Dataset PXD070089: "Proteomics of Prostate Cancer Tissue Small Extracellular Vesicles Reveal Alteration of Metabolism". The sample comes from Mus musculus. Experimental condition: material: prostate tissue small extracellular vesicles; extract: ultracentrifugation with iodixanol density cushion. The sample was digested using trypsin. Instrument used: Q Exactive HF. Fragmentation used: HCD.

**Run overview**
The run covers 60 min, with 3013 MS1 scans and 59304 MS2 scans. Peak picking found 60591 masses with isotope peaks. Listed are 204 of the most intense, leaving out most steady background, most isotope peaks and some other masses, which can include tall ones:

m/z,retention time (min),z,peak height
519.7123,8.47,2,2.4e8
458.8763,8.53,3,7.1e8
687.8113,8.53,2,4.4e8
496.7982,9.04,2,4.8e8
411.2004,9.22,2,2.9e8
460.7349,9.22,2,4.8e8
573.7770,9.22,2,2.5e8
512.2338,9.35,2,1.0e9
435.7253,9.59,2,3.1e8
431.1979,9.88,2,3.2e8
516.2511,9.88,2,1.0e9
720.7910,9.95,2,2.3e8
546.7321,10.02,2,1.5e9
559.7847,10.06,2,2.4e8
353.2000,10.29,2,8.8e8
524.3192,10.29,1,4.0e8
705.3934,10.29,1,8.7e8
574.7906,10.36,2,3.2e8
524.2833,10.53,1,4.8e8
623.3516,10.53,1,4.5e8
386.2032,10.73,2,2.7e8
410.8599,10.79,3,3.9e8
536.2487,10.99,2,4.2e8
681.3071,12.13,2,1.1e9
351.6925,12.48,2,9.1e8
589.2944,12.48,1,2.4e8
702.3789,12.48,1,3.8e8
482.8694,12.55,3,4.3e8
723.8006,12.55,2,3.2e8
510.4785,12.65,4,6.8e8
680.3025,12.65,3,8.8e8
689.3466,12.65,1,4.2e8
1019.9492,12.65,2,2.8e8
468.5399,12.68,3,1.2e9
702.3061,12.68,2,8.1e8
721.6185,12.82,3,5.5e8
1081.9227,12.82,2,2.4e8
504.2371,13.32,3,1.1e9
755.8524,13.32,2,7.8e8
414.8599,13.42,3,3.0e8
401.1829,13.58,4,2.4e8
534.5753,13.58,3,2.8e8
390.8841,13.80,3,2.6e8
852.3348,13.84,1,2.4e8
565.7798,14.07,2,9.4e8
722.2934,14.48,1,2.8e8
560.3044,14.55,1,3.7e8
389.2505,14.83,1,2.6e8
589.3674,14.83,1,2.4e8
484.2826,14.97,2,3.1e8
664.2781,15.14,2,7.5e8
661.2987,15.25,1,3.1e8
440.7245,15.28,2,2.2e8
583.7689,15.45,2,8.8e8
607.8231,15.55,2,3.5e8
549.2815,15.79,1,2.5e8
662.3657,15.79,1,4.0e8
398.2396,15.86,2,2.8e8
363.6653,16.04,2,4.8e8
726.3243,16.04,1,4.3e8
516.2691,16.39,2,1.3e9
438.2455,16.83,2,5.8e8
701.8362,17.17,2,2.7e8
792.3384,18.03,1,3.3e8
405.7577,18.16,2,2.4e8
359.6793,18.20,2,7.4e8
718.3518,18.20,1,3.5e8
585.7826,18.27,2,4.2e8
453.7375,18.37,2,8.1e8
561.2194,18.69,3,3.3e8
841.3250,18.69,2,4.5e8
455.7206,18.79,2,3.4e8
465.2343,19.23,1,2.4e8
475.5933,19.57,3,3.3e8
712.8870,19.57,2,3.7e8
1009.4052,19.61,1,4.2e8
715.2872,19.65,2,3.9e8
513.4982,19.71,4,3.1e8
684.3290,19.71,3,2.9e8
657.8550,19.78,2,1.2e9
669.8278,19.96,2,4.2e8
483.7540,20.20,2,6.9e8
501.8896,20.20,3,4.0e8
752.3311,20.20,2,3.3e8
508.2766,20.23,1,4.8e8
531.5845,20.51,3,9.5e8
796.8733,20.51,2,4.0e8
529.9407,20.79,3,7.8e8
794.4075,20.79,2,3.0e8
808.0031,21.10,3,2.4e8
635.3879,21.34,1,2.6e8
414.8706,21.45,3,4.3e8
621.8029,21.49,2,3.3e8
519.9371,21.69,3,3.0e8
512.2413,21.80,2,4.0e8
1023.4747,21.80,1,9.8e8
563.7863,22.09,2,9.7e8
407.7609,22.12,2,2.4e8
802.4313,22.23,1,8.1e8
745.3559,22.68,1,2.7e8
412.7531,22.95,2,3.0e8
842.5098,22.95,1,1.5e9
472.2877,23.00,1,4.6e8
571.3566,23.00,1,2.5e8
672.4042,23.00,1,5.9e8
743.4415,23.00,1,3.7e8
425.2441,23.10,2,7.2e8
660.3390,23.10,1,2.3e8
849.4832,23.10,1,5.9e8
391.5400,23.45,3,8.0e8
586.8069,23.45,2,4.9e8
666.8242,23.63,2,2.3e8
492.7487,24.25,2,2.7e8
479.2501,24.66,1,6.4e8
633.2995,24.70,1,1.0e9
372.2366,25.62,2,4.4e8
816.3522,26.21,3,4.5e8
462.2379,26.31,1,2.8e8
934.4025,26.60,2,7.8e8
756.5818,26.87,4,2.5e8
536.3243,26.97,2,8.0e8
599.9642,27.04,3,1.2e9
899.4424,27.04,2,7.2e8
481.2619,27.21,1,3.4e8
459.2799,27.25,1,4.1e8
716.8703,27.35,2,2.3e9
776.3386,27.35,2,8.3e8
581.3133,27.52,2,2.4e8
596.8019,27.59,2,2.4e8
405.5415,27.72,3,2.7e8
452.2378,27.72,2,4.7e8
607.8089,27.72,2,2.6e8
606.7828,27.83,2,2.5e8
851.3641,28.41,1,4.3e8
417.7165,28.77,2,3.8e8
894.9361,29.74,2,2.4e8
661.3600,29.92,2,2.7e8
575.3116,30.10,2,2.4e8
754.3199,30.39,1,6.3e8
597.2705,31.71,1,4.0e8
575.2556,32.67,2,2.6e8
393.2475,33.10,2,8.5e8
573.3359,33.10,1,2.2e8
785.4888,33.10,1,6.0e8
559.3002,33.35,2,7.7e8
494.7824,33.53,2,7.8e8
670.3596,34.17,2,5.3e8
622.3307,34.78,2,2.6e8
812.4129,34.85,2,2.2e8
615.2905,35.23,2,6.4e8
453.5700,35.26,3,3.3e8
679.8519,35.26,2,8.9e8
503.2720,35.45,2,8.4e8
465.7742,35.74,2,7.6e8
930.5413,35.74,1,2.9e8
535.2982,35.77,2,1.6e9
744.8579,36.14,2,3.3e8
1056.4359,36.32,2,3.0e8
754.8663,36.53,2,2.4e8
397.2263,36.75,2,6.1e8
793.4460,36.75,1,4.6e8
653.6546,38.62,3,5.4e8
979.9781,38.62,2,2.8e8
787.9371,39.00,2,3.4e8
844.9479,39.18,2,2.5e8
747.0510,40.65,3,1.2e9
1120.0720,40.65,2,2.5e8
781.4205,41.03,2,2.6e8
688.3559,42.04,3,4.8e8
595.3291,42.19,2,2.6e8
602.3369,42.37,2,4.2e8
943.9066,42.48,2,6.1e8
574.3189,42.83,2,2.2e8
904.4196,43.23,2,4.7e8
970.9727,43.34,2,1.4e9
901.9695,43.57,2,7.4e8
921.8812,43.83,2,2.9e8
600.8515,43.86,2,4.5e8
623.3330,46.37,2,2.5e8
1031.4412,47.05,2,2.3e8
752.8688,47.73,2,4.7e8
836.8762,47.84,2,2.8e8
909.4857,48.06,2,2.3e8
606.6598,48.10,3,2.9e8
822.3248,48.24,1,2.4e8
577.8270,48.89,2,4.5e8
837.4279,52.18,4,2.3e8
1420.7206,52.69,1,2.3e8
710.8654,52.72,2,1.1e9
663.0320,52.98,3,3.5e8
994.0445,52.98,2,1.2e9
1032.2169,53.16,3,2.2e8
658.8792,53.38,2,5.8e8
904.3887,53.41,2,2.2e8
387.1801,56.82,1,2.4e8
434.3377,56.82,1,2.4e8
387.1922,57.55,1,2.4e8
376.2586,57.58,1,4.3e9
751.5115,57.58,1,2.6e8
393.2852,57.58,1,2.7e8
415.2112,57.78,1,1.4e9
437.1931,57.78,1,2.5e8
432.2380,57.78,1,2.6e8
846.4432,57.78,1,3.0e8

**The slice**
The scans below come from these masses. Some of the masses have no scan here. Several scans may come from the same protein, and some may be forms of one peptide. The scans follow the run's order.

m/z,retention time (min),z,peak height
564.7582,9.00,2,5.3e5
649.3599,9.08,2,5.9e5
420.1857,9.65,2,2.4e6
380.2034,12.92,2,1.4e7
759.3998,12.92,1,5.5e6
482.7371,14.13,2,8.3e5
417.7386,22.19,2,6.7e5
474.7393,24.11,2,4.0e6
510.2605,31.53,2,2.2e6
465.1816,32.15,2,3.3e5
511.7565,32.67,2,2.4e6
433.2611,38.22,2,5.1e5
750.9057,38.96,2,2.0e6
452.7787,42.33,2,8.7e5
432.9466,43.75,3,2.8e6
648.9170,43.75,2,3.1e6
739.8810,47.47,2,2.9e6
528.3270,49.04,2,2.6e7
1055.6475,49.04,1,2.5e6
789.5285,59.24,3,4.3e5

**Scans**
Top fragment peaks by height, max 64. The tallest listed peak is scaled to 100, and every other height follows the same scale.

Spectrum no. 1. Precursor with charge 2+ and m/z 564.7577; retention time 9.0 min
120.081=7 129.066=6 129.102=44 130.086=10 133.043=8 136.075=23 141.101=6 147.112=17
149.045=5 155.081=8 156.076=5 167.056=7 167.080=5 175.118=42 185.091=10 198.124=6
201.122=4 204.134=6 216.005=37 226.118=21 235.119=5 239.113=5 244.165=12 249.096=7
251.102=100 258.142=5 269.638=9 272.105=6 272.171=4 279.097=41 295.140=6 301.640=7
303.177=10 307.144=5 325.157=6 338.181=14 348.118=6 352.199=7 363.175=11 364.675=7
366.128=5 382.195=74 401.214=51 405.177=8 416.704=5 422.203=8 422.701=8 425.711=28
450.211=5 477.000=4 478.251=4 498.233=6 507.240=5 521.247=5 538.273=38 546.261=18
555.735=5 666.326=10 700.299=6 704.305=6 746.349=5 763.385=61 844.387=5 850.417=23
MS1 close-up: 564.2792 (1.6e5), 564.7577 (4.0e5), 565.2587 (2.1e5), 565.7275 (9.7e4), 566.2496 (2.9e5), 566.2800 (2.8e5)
Rank 1: DYSPQHPER (confident, 99%)
Identified fragments: 175.118 (y1), 401.214 (y3), 538.273 (y4), 269.638 (y4^2), 666.326 (y5), 763.385 (y6), 382.195 (y6^2), 850.417 (y7), 425.711 (y7^2), 507.240 (y8^2), 279.097 (b2), 366.128 (b3), 521.247 (y4-NH3), 325.157 (y5-NH3^2), 746.349 (y6-NH3), 416.704 (y7-H2O^2), 498.233 (y8-H2O^2), 348.118 (b3-H2O), 251.102 (a2), 167.080 (internal SP-H2O), 185.091 (internal SP), 198.124 (internal PQ-CO), 226.118 (internal PQ), 235.119 (internal HP), 363.175 (internal PQH), 450.211 (internal SPQH), 136.075 (imm(Y))

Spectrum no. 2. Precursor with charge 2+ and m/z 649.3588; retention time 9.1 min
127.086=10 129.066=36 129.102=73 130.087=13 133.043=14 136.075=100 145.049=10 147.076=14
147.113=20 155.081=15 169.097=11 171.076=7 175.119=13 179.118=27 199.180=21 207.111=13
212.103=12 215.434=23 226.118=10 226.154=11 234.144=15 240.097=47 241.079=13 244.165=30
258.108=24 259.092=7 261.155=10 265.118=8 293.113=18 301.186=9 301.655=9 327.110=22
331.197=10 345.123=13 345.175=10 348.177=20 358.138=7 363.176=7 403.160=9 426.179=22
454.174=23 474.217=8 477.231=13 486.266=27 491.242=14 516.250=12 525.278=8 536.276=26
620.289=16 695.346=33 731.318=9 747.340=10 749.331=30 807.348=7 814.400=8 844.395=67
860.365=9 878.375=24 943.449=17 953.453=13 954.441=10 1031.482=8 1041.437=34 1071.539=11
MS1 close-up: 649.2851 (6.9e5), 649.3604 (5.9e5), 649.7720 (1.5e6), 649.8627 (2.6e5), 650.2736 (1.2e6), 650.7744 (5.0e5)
Rank 1: LLKEEQAPQNK (fairly confident, 90%)
Identified fragments: 147.113 (y1), 261.155 (y2), 486.266 (y4), 814.400 (y7), 943.449 (y8), 1071.539 (y9), 536.276 (y9^2), 129.102 (y1-H2O), 130.087 (y1-NH3), 199.180 (a2)

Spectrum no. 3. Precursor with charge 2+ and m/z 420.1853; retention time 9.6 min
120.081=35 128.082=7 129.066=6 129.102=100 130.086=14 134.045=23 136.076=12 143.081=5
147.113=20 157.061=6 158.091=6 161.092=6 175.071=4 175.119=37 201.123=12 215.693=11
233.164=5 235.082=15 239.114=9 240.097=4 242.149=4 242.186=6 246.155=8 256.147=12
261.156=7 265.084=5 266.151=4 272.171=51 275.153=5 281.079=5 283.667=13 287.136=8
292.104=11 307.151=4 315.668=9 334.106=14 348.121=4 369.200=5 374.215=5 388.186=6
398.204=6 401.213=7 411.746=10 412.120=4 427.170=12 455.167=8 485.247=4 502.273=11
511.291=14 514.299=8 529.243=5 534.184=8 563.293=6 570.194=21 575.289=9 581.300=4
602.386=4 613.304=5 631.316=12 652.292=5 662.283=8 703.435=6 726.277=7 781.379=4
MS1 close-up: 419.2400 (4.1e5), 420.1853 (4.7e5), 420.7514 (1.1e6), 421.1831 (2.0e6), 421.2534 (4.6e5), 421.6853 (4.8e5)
Rank 1: LKGEM[Oxidation]MD (leaning, 65%) or LKGEMM[Oxidation]D (doubtful, 10%) or something else (doubtful, 25%)
The doubt is over which residue is modified.
Identified fragments for the first candidate: 134.045 (y1), 265.084 (y2), 412.120 (y3), 726.277 (y6), 242.186 (b2), 575.289 (b5), 348.121 (y3-CH4SO), 534.184 (y5-CH4SO), 662.283 (y6-CH4SO), 388.186 (p-CH4SO^2)

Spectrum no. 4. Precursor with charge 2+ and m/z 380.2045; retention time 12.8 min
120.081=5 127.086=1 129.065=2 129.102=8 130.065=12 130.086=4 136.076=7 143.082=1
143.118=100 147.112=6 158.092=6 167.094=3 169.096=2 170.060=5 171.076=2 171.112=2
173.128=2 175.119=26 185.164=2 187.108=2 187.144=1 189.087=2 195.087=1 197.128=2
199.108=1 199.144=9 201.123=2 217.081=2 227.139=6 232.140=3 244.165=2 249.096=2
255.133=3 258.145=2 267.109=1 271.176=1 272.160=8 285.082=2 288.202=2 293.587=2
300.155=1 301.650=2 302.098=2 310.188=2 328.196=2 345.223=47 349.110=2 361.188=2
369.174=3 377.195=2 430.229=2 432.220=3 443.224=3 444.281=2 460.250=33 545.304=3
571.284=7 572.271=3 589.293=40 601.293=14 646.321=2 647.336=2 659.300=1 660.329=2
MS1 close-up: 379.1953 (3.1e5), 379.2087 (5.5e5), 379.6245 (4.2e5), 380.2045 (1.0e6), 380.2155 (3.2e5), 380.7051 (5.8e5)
Rank 1: VAEDVAR (fairly confident, 90%)
Identified fragments: 175.119 (y1), 345.223 (y3), 460.250 (y4), 589.293 (y5), 660.329 (y6), 171.112 (b2), 300.155 (b3), 158.092 (y1-NH3), 328.196 (y3-NH3), 443.224 (y4-NH3), 571.284 (y5-H2O), 572.271 (y5-NH3), 143.118 (a2), 272.160 (a3)

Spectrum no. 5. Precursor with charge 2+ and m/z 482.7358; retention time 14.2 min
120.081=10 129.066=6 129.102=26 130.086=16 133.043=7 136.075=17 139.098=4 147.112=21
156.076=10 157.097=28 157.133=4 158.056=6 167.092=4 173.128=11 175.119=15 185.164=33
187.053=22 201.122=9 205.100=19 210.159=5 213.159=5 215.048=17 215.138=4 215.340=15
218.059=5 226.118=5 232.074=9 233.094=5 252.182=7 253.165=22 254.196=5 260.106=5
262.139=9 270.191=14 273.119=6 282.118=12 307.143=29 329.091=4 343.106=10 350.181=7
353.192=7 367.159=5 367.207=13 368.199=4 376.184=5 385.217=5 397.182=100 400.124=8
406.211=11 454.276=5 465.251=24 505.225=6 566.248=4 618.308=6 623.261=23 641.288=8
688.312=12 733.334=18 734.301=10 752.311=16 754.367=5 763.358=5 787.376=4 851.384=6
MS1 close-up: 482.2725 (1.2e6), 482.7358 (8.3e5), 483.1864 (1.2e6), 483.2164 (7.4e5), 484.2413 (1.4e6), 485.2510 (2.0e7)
Rank 1: LVDVM[Oxidation]EDK (leaning, 70%) or something else (doubtful, 30%)
Identified fragments: 147.112 (y1), 262.139 (y2), 752.311 (y6), 851.384 (y7), 213.159 (b2), 129.102 (y1-H2O), 130.086 (y1-NH3), 688.312 (y6-CH4SO), 734.301 (y6-H2O), 787.376 (y7-CH4SO), 185.164 (a2)

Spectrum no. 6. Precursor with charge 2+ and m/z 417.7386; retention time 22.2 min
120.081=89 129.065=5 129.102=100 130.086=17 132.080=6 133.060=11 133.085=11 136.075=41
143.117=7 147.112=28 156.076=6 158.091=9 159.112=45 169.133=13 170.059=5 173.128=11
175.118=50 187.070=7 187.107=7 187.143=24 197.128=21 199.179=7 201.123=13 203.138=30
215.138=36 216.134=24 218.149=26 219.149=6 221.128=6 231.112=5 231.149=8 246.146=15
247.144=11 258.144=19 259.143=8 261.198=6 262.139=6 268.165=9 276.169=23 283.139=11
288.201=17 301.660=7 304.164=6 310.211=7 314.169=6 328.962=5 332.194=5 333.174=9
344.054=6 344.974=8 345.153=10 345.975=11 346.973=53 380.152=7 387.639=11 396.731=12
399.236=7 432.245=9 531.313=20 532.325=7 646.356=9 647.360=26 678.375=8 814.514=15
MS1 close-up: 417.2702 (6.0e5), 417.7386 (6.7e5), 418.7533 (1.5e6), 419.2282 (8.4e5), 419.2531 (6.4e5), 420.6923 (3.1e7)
Rank 1: VGFVVDAK (confident, 99%)
Identified fragments: 147.112 (y1), 218.149 (y2), 333.174 (y3), 432.245 (y4), 531.313 (y5), 678.375 (y6), 304.164 (b3), 130.086 (y1-NH3), 201.123 (y2-NH3), 129.102 (a2), 276.169 (a3), 314.169 (internal VVD), 120.081 (imm(F))

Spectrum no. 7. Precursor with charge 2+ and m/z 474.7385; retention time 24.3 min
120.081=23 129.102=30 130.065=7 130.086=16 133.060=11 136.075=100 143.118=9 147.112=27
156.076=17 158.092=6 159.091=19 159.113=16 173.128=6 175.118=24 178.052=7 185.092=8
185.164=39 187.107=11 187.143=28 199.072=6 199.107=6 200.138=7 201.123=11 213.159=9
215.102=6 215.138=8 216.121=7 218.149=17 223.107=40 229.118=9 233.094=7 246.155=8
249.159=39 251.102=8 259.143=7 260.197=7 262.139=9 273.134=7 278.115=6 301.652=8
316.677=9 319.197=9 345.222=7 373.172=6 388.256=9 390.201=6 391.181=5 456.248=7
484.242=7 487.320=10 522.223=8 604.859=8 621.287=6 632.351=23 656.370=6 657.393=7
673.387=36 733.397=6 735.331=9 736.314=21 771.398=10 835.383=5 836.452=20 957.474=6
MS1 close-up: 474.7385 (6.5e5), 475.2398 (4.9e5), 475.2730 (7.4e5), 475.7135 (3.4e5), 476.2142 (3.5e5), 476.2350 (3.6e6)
Rank 1: LVDVMEDK (confident, 99%)
Identified fragments: 147.112 (y1), 262.139 (y2), 391.181 (y3), 522.223 (y4), 621.287 (y5), 736.314 (y6), 835.383 (y7), 213.159 (b2), 129.102 (y1-H2O), 130.086 (y1-NH3), 373.172 (y3-H2O), 185.164 (a2)

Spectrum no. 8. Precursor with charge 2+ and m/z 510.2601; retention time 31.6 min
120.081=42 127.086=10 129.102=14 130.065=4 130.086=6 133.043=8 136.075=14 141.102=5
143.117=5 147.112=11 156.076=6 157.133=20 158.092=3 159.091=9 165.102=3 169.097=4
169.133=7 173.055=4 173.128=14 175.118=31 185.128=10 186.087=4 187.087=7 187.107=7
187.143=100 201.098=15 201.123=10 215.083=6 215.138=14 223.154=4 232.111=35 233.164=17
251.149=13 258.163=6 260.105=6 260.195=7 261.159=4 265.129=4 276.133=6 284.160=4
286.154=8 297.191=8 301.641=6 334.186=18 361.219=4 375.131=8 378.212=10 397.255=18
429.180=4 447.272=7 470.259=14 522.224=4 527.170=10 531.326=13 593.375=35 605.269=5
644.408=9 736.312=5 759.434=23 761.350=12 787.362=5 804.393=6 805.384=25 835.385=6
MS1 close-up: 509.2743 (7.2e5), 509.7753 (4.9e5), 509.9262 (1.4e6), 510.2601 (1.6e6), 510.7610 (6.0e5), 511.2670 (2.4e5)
Against scan 7, the neutral mass is about 71.04 Da heavier. Recurring here: scan 7's y1, y4, y6 and y7.
Rank 1: ALVDVMEDK (leaning, 65%) or something else (doubtful, 35%)
Identified fragments: 147.112 (y1), 522.224 (y4), 736.312 (y6), 835.385 (y7), 185.128 (b2), 129.102 (y1-H2O), 130.086 (y1-NH3), 157.133 (a2)

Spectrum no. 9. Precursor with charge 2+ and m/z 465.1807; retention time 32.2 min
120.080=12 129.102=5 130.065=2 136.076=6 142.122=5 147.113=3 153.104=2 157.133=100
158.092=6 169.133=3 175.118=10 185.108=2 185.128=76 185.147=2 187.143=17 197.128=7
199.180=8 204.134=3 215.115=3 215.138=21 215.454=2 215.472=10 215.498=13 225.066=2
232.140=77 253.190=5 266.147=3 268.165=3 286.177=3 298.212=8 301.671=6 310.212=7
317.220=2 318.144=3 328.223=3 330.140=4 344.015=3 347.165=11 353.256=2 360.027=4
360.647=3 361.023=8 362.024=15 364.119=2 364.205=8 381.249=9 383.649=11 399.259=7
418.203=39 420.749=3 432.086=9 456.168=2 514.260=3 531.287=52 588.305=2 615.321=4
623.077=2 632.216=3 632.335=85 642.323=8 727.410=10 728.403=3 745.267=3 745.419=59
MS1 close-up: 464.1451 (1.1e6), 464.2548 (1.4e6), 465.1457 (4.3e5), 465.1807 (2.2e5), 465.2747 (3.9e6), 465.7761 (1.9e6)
Rank 1: unknown

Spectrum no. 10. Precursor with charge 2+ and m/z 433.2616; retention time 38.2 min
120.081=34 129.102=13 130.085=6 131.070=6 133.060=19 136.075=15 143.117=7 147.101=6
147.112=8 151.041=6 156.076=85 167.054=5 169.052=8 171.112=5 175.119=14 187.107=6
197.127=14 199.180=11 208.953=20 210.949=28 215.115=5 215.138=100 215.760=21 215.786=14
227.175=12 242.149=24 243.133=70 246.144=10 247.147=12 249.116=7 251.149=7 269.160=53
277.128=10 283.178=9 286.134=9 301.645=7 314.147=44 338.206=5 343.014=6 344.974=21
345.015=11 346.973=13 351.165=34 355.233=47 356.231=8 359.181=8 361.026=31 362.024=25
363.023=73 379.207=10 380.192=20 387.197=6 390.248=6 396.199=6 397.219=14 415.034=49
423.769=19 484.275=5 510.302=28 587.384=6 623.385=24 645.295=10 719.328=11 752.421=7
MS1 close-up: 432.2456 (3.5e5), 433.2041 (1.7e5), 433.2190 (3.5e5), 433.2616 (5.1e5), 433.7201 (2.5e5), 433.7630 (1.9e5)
Rank 1: KNIYSLK (leaning, 70%) or KLNLYSK (doubtful, 10%) or something else (doubtful, 20%)
Another sequence also explains some of the peaks.
Identified fragments for the first candidate: 147.112 (y1), 510.302 (y4), 623.385 (y5), 356.231 (b3), 129.102 (y1-H2O), 130.085 (y1-NH3), 251.149 (b4-H2O^2), 136.075 (imm(Y))

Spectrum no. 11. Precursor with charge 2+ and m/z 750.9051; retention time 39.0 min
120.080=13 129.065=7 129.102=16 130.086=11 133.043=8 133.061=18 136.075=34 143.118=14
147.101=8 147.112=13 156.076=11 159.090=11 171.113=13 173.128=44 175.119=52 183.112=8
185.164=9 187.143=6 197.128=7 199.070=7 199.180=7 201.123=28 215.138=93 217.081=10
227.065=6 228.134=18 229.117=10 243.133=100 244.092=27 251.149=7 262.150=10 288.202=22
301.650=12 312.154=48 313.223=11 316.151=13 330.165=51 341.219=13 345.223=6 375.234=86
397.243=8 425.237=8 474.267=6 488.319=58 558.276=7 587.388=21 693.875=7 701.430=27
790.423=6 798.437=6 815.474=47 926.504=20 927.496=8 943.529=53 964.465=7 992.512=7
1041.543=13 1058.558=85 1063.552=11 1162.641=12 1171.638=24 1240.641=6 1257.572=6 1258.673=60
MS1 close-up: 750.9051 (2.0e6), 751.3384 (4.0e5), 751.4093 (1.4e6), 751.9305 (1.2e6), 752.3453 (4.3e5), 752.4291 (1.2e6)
Rank 1: LESLDQNNVLSIR (confident, 99%)
Identified fragments: 175.119 (y1), 288.202 (y2), 375.234 (y3), 488.319 (y4), 587.388 (y5), 701.430 (y6), 815.474 (y7), 943.529 (y8), 1058.558 (y9), 1171.638 (y10), 1258.673 (y11), 243.133 (b2), 330.165 (b3), 558.276 (b5), 926.504 (y8-NH3), 312.154 (b3-H2O), 425.237 (b4-H2O), 215.138 (a2), 173.128 (internal SL-CO), 183.112 (internal SL-H2O), 199.070 (internal ES-H2O), 201.123 (internal SL), 217.081 (internal ES), 229.117 (internal LD), 244.092 (internal DQ), 316.151 (internal SLD)

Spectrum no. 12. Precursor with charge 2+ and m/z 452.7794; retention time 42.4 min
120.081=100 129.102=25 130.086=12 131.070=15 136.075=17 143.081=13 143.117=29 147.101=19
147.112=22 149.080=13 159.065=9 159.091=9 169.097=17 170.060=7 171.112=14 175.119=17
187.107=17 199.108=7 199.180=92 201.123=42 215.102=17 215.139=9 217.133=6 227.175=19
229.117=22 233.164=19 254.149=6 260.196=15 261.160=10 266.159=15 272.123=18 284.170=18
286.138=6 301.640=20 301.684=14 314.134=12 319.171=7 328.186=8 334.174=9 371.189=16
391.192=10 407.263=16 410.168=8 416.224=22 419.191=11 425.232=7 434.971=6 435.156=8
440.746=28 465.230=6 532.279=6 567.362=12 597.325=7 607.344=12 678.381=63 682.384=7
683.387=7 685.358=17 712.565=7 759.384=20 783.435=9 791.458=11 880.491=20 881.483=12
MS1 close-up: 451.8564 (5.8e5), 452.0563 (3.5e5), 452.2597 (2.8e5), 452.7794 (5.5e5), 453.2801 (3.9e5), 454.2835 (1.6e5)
Rank 1: LLAAEFLK (confident, 99%)
Identified fragments: 147.112 (y1), 260.196 (y2), 407.263 (y3), 607.344 (y5), 678.381 (y6), 791.458 (y7), 227.175 (b2), 129.102 (y1-H2O), 130.086 (y1-NH3), 199.180 (a2), 272.123 (internal AAE), 419.191 (internal AAEF), 120.081 (imm(F))

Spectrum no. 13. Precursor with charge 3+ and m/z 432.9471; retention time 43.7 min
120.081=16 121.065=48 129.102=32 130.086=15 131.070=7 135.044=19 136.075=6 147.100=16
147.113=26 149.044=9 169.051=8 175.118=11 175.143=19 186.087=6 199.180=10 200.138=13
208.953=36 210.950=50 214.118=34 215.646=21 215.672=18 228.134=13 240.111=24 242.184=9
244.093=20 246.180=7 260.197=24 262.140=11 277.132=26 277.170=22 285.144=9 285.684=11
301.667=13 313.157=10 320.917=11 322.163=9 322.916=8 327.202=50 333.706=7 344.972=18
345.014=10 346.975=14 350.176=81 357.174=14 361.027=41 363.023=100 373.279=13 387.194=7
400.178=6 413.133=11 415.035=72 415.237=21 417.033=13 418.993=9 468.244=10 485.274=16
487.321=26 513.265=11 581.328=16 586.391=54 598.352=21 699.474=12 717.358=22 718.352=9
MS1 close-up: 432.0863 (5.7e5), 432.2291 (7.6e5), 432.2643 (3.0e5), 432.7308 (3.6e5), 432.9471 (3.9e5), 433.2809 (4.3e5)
Rank 1: LKDQLIVNLLK (confident, 99%)
Identified fragments: 147.113 (y1), 260.197 (y2), 373.279 (y3), 487.321 (y4), 586.391 (y5), 699.474 (y6), 242.184 (b2), 485.274 (b4), 598.352 (b5), 129.102 (y1-H2O), 130.086 (y1-NH3), 468.244 (b4-NH3), 581.328 (b5-NH3)

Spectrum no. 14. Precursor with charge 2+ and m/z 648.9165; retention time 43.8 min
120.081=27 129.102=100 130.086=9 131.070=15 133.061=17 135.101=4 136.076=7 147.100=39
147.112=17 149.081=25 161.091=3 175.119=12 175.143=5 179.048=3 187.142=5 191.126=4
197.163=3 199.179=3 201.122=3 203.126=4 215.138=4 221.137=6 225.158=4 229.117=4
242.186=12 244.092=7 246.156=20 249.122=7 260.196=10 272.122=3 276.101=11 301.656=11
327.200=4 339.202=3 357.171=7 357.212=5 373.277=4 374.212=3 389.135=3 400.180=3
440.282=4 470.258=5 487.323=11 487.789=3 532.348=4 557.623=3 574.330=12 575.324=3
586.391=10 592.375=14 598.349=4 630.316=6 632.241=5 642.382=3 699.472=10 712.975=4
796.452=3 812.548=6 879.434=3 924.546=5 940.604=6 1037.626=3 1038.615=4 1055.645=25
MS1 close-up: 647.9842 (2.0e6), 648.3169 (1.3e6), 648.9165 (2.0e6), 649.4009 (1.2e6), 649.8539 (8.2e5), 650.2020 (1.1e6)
The same neutral mass as scan 13, in a different charge state and at about the same time. Recurring here: scan 13's b2, b5, y1, y2, y3, y4, y5 and y6.
Rank 1: LKDQLIVNLLK (confident, 99%)
Identified fragments: 147.112 (y1), 260.196 (y2), 373.277 (y3), 487.323 (y4), 586.391 (y5), 699.472 (y6), 812.548 (y7), 940.604 (y8), 1055.645 (y9), 592.375 (y10^2), 242.186 (b2), 357.212 (b3), 598.349 (b5), 924.546 (b8), 1037.626 (b9), 129.102 (y1-H2O), 130.086 (y1-NH3), 1038.615 (y9-NH3), 225.158 (b2-NH3), 339.202 (b3-H2O), 327.200 (internal IVN), 440.282 (internal LIVN), 470.258 (internal DQLI)

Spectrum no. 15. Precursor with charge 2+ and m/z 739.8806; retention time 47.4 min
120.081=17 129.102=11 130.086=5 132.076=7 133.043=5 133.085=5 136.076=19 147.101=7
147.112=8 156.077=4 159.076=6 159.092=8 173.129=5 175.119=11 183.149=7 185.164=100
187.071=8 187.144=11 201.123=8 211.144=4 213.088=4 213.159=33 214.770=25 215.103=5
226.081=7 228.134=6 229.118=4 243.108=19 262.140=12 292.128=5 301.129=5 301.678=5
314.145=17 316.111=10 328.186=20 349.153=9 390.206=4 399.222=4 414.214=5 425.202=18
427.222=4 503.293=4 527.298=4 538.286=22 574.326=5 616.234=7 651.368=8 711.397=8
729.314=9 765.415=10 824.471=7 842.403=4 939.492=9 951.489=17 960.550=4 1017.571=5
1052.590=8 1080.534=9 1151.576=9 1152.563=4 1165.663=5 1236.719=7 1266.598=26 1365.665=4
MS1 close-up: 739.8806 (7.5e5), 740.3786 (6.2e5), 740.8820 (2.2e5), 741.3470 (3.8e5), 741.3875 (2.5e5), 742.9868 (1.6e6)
Rank 1: IVDAEWNILYDK (confident, 99%)
Identified fragments: 147.112 (y1), 262.140 (y2), 425.202 (y3), 538.286 (y4), 651.368 (y5), 765.415 (y6), 951.489 (y7), 1080.534 (y8), 1151.576 (y9), 1266.598 (y10), 1365.665 (y11), 213.159 (b2), 328.186 (b3), 399.222 (b4), 129.102 (y1-H2O), 130.086 (y1-NH3), 185.164 (a2), 159.076 (internal DA-CO), 187.071 (internal DA), 215.103 (internal VD), 228.134 (internal NI), 301.129 (internal WN), 316.111 (internal DAE), 414.214 (internal WNI), 527.298 (internal WNIL), 136.076 (imm(Y)), 159.092 (imm(W))

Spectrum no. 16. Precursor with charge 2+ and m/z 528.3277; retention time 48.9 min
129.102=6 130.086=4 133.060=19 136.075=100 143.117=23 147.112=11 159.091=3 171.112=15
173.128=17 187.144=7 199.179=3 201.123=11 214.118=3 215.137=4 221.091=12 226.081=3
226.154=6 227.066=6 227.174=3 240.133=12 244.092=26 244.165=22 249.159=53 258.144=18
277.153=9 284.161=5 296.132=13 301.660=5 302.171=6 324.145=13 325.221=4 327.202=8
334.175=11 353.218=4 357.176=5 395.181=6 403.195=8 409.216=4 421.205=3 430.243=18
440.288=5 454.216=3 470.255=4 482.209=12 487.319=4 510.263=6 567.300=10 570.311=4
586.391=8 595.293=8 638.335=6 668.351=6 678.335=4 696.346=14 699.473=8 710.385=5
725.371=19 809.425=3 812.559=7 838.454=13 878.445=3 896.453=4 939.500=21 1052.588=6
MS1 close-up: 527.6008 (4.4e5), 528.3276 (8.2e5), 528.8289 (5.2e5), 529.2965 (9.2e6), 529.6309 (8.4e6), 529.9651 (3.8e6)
Relative to scan 14, the neutral mass is about 241.18 Da lighter. Recurring here: scan 14's y1, y4, y5, y6 and y7. Moved by the same mass: scan 14's b5 to 357.176 (b3 here).
Rank 1: DQLIVNLLK (confident, 99%)
Identified fragments: 147.112 (y1), 487.319 (y4), 244.165 (y4^2), 586.391 (y5), 699.473 (y6), 812.559 (y7), 244.092 (b2), 357.176 (b3), 470.255 (b4), 129.102 (y1-H2O), 130.086 (y1-NH3), 226.081 (b2-H2O), 227.066 (b2-NH3)
Likely also present: IYGLSLTLSAHWPK (3+), giving 277.153 (b2), 334.175 (b3), 430.243 (y3), 567.300 (y4), 638.335 (y5), 725.371 (y6), 838.454 (y7), 939.500 (y8), 1052.588 (y9)

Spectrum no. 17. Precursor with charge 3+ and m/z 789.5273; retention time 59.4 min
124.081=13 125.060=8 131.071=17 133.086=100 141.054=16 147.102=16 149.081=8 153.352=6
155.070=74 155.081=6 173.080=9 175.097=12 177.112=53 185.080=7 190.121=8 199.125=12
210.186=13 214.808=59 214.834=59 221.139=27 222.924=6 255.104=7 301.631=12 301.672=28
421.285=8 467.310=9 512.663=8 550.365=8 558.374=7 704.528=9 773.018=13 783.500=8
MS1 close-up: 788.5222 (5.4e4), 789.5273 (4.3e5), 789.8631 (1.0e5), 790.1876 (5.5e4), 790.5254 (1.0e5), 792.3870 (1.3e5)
Rank 1: none found

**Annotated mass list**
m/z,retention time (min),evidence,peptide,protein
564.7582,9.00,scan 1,DYSPQHPER,Olfm4
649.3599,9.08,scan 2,LLKEEQAPQNK,Ldha
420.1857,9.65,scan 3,LKGEM[Oxidation]MD (uncertain),"Ldha (or a close relative), if the peptide is right"
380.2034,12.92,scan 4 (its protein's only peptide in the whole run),VAEDVAR,Hjv (rests on one peptide)
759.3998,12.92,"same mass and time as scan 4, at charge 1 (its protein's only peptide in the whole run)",VAEDVAR,Hjv (rests on one peptide)
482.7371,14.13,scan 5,LVDVM[Oxidation]EDK (uncertain),"Ldha, if the peptide is right"
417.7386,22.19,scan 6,VGFVVDAK,Flnb
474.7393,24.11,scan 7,LVDVMEDK,Ldha
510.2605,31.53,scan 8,ALVDVMEDK (uncertain),"Ldha, if the peptide is right"
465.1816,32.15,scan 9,unknown,-
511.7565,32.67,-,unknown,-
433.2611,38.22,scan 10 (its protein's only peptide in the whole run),KNIYSLK (uncertain),"Abca15, if the peptide is right (rests on one peptide)"
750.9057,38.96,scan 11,LESLDQNNVLSIR,Olfm4
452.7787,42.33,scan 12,LLAAEFLK,Cct7
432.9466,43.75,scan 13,LKDQLIVNLLK,Ldha
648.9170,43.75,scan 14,LKDQLIVNLLK,Ldha
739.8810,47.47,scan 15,IVDAEWNILYDK,Cct7
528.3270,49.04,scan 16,DQLIVNLLK,Ldha
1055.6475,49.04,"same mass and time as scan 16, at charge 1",DQLIVNLLK,Ldha
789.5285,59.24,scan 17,unknown,-

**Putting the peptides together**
- Scans 1 and 11: 2 peptides of Olfactomedin-4 (Olfm4, Q3UZZ4). These scans cover residues 193-205 and 269-277 of its 505 residues.
- Scans 2, 7, 13, 14 and 16: 4 peptides of L-lactate dehydrogenase A chain (Ldha, P06151). These scans cover residues 4-22 and 50-57 of its 332 residues. Scans 3, 5 and 8 may belong here too.
- Scans 12 and 15: 2 peptides of T-complex protein 1 subunit eta (Cct7, P80313). These scans cover residues 99-106 and 266-277 of its 544 residues.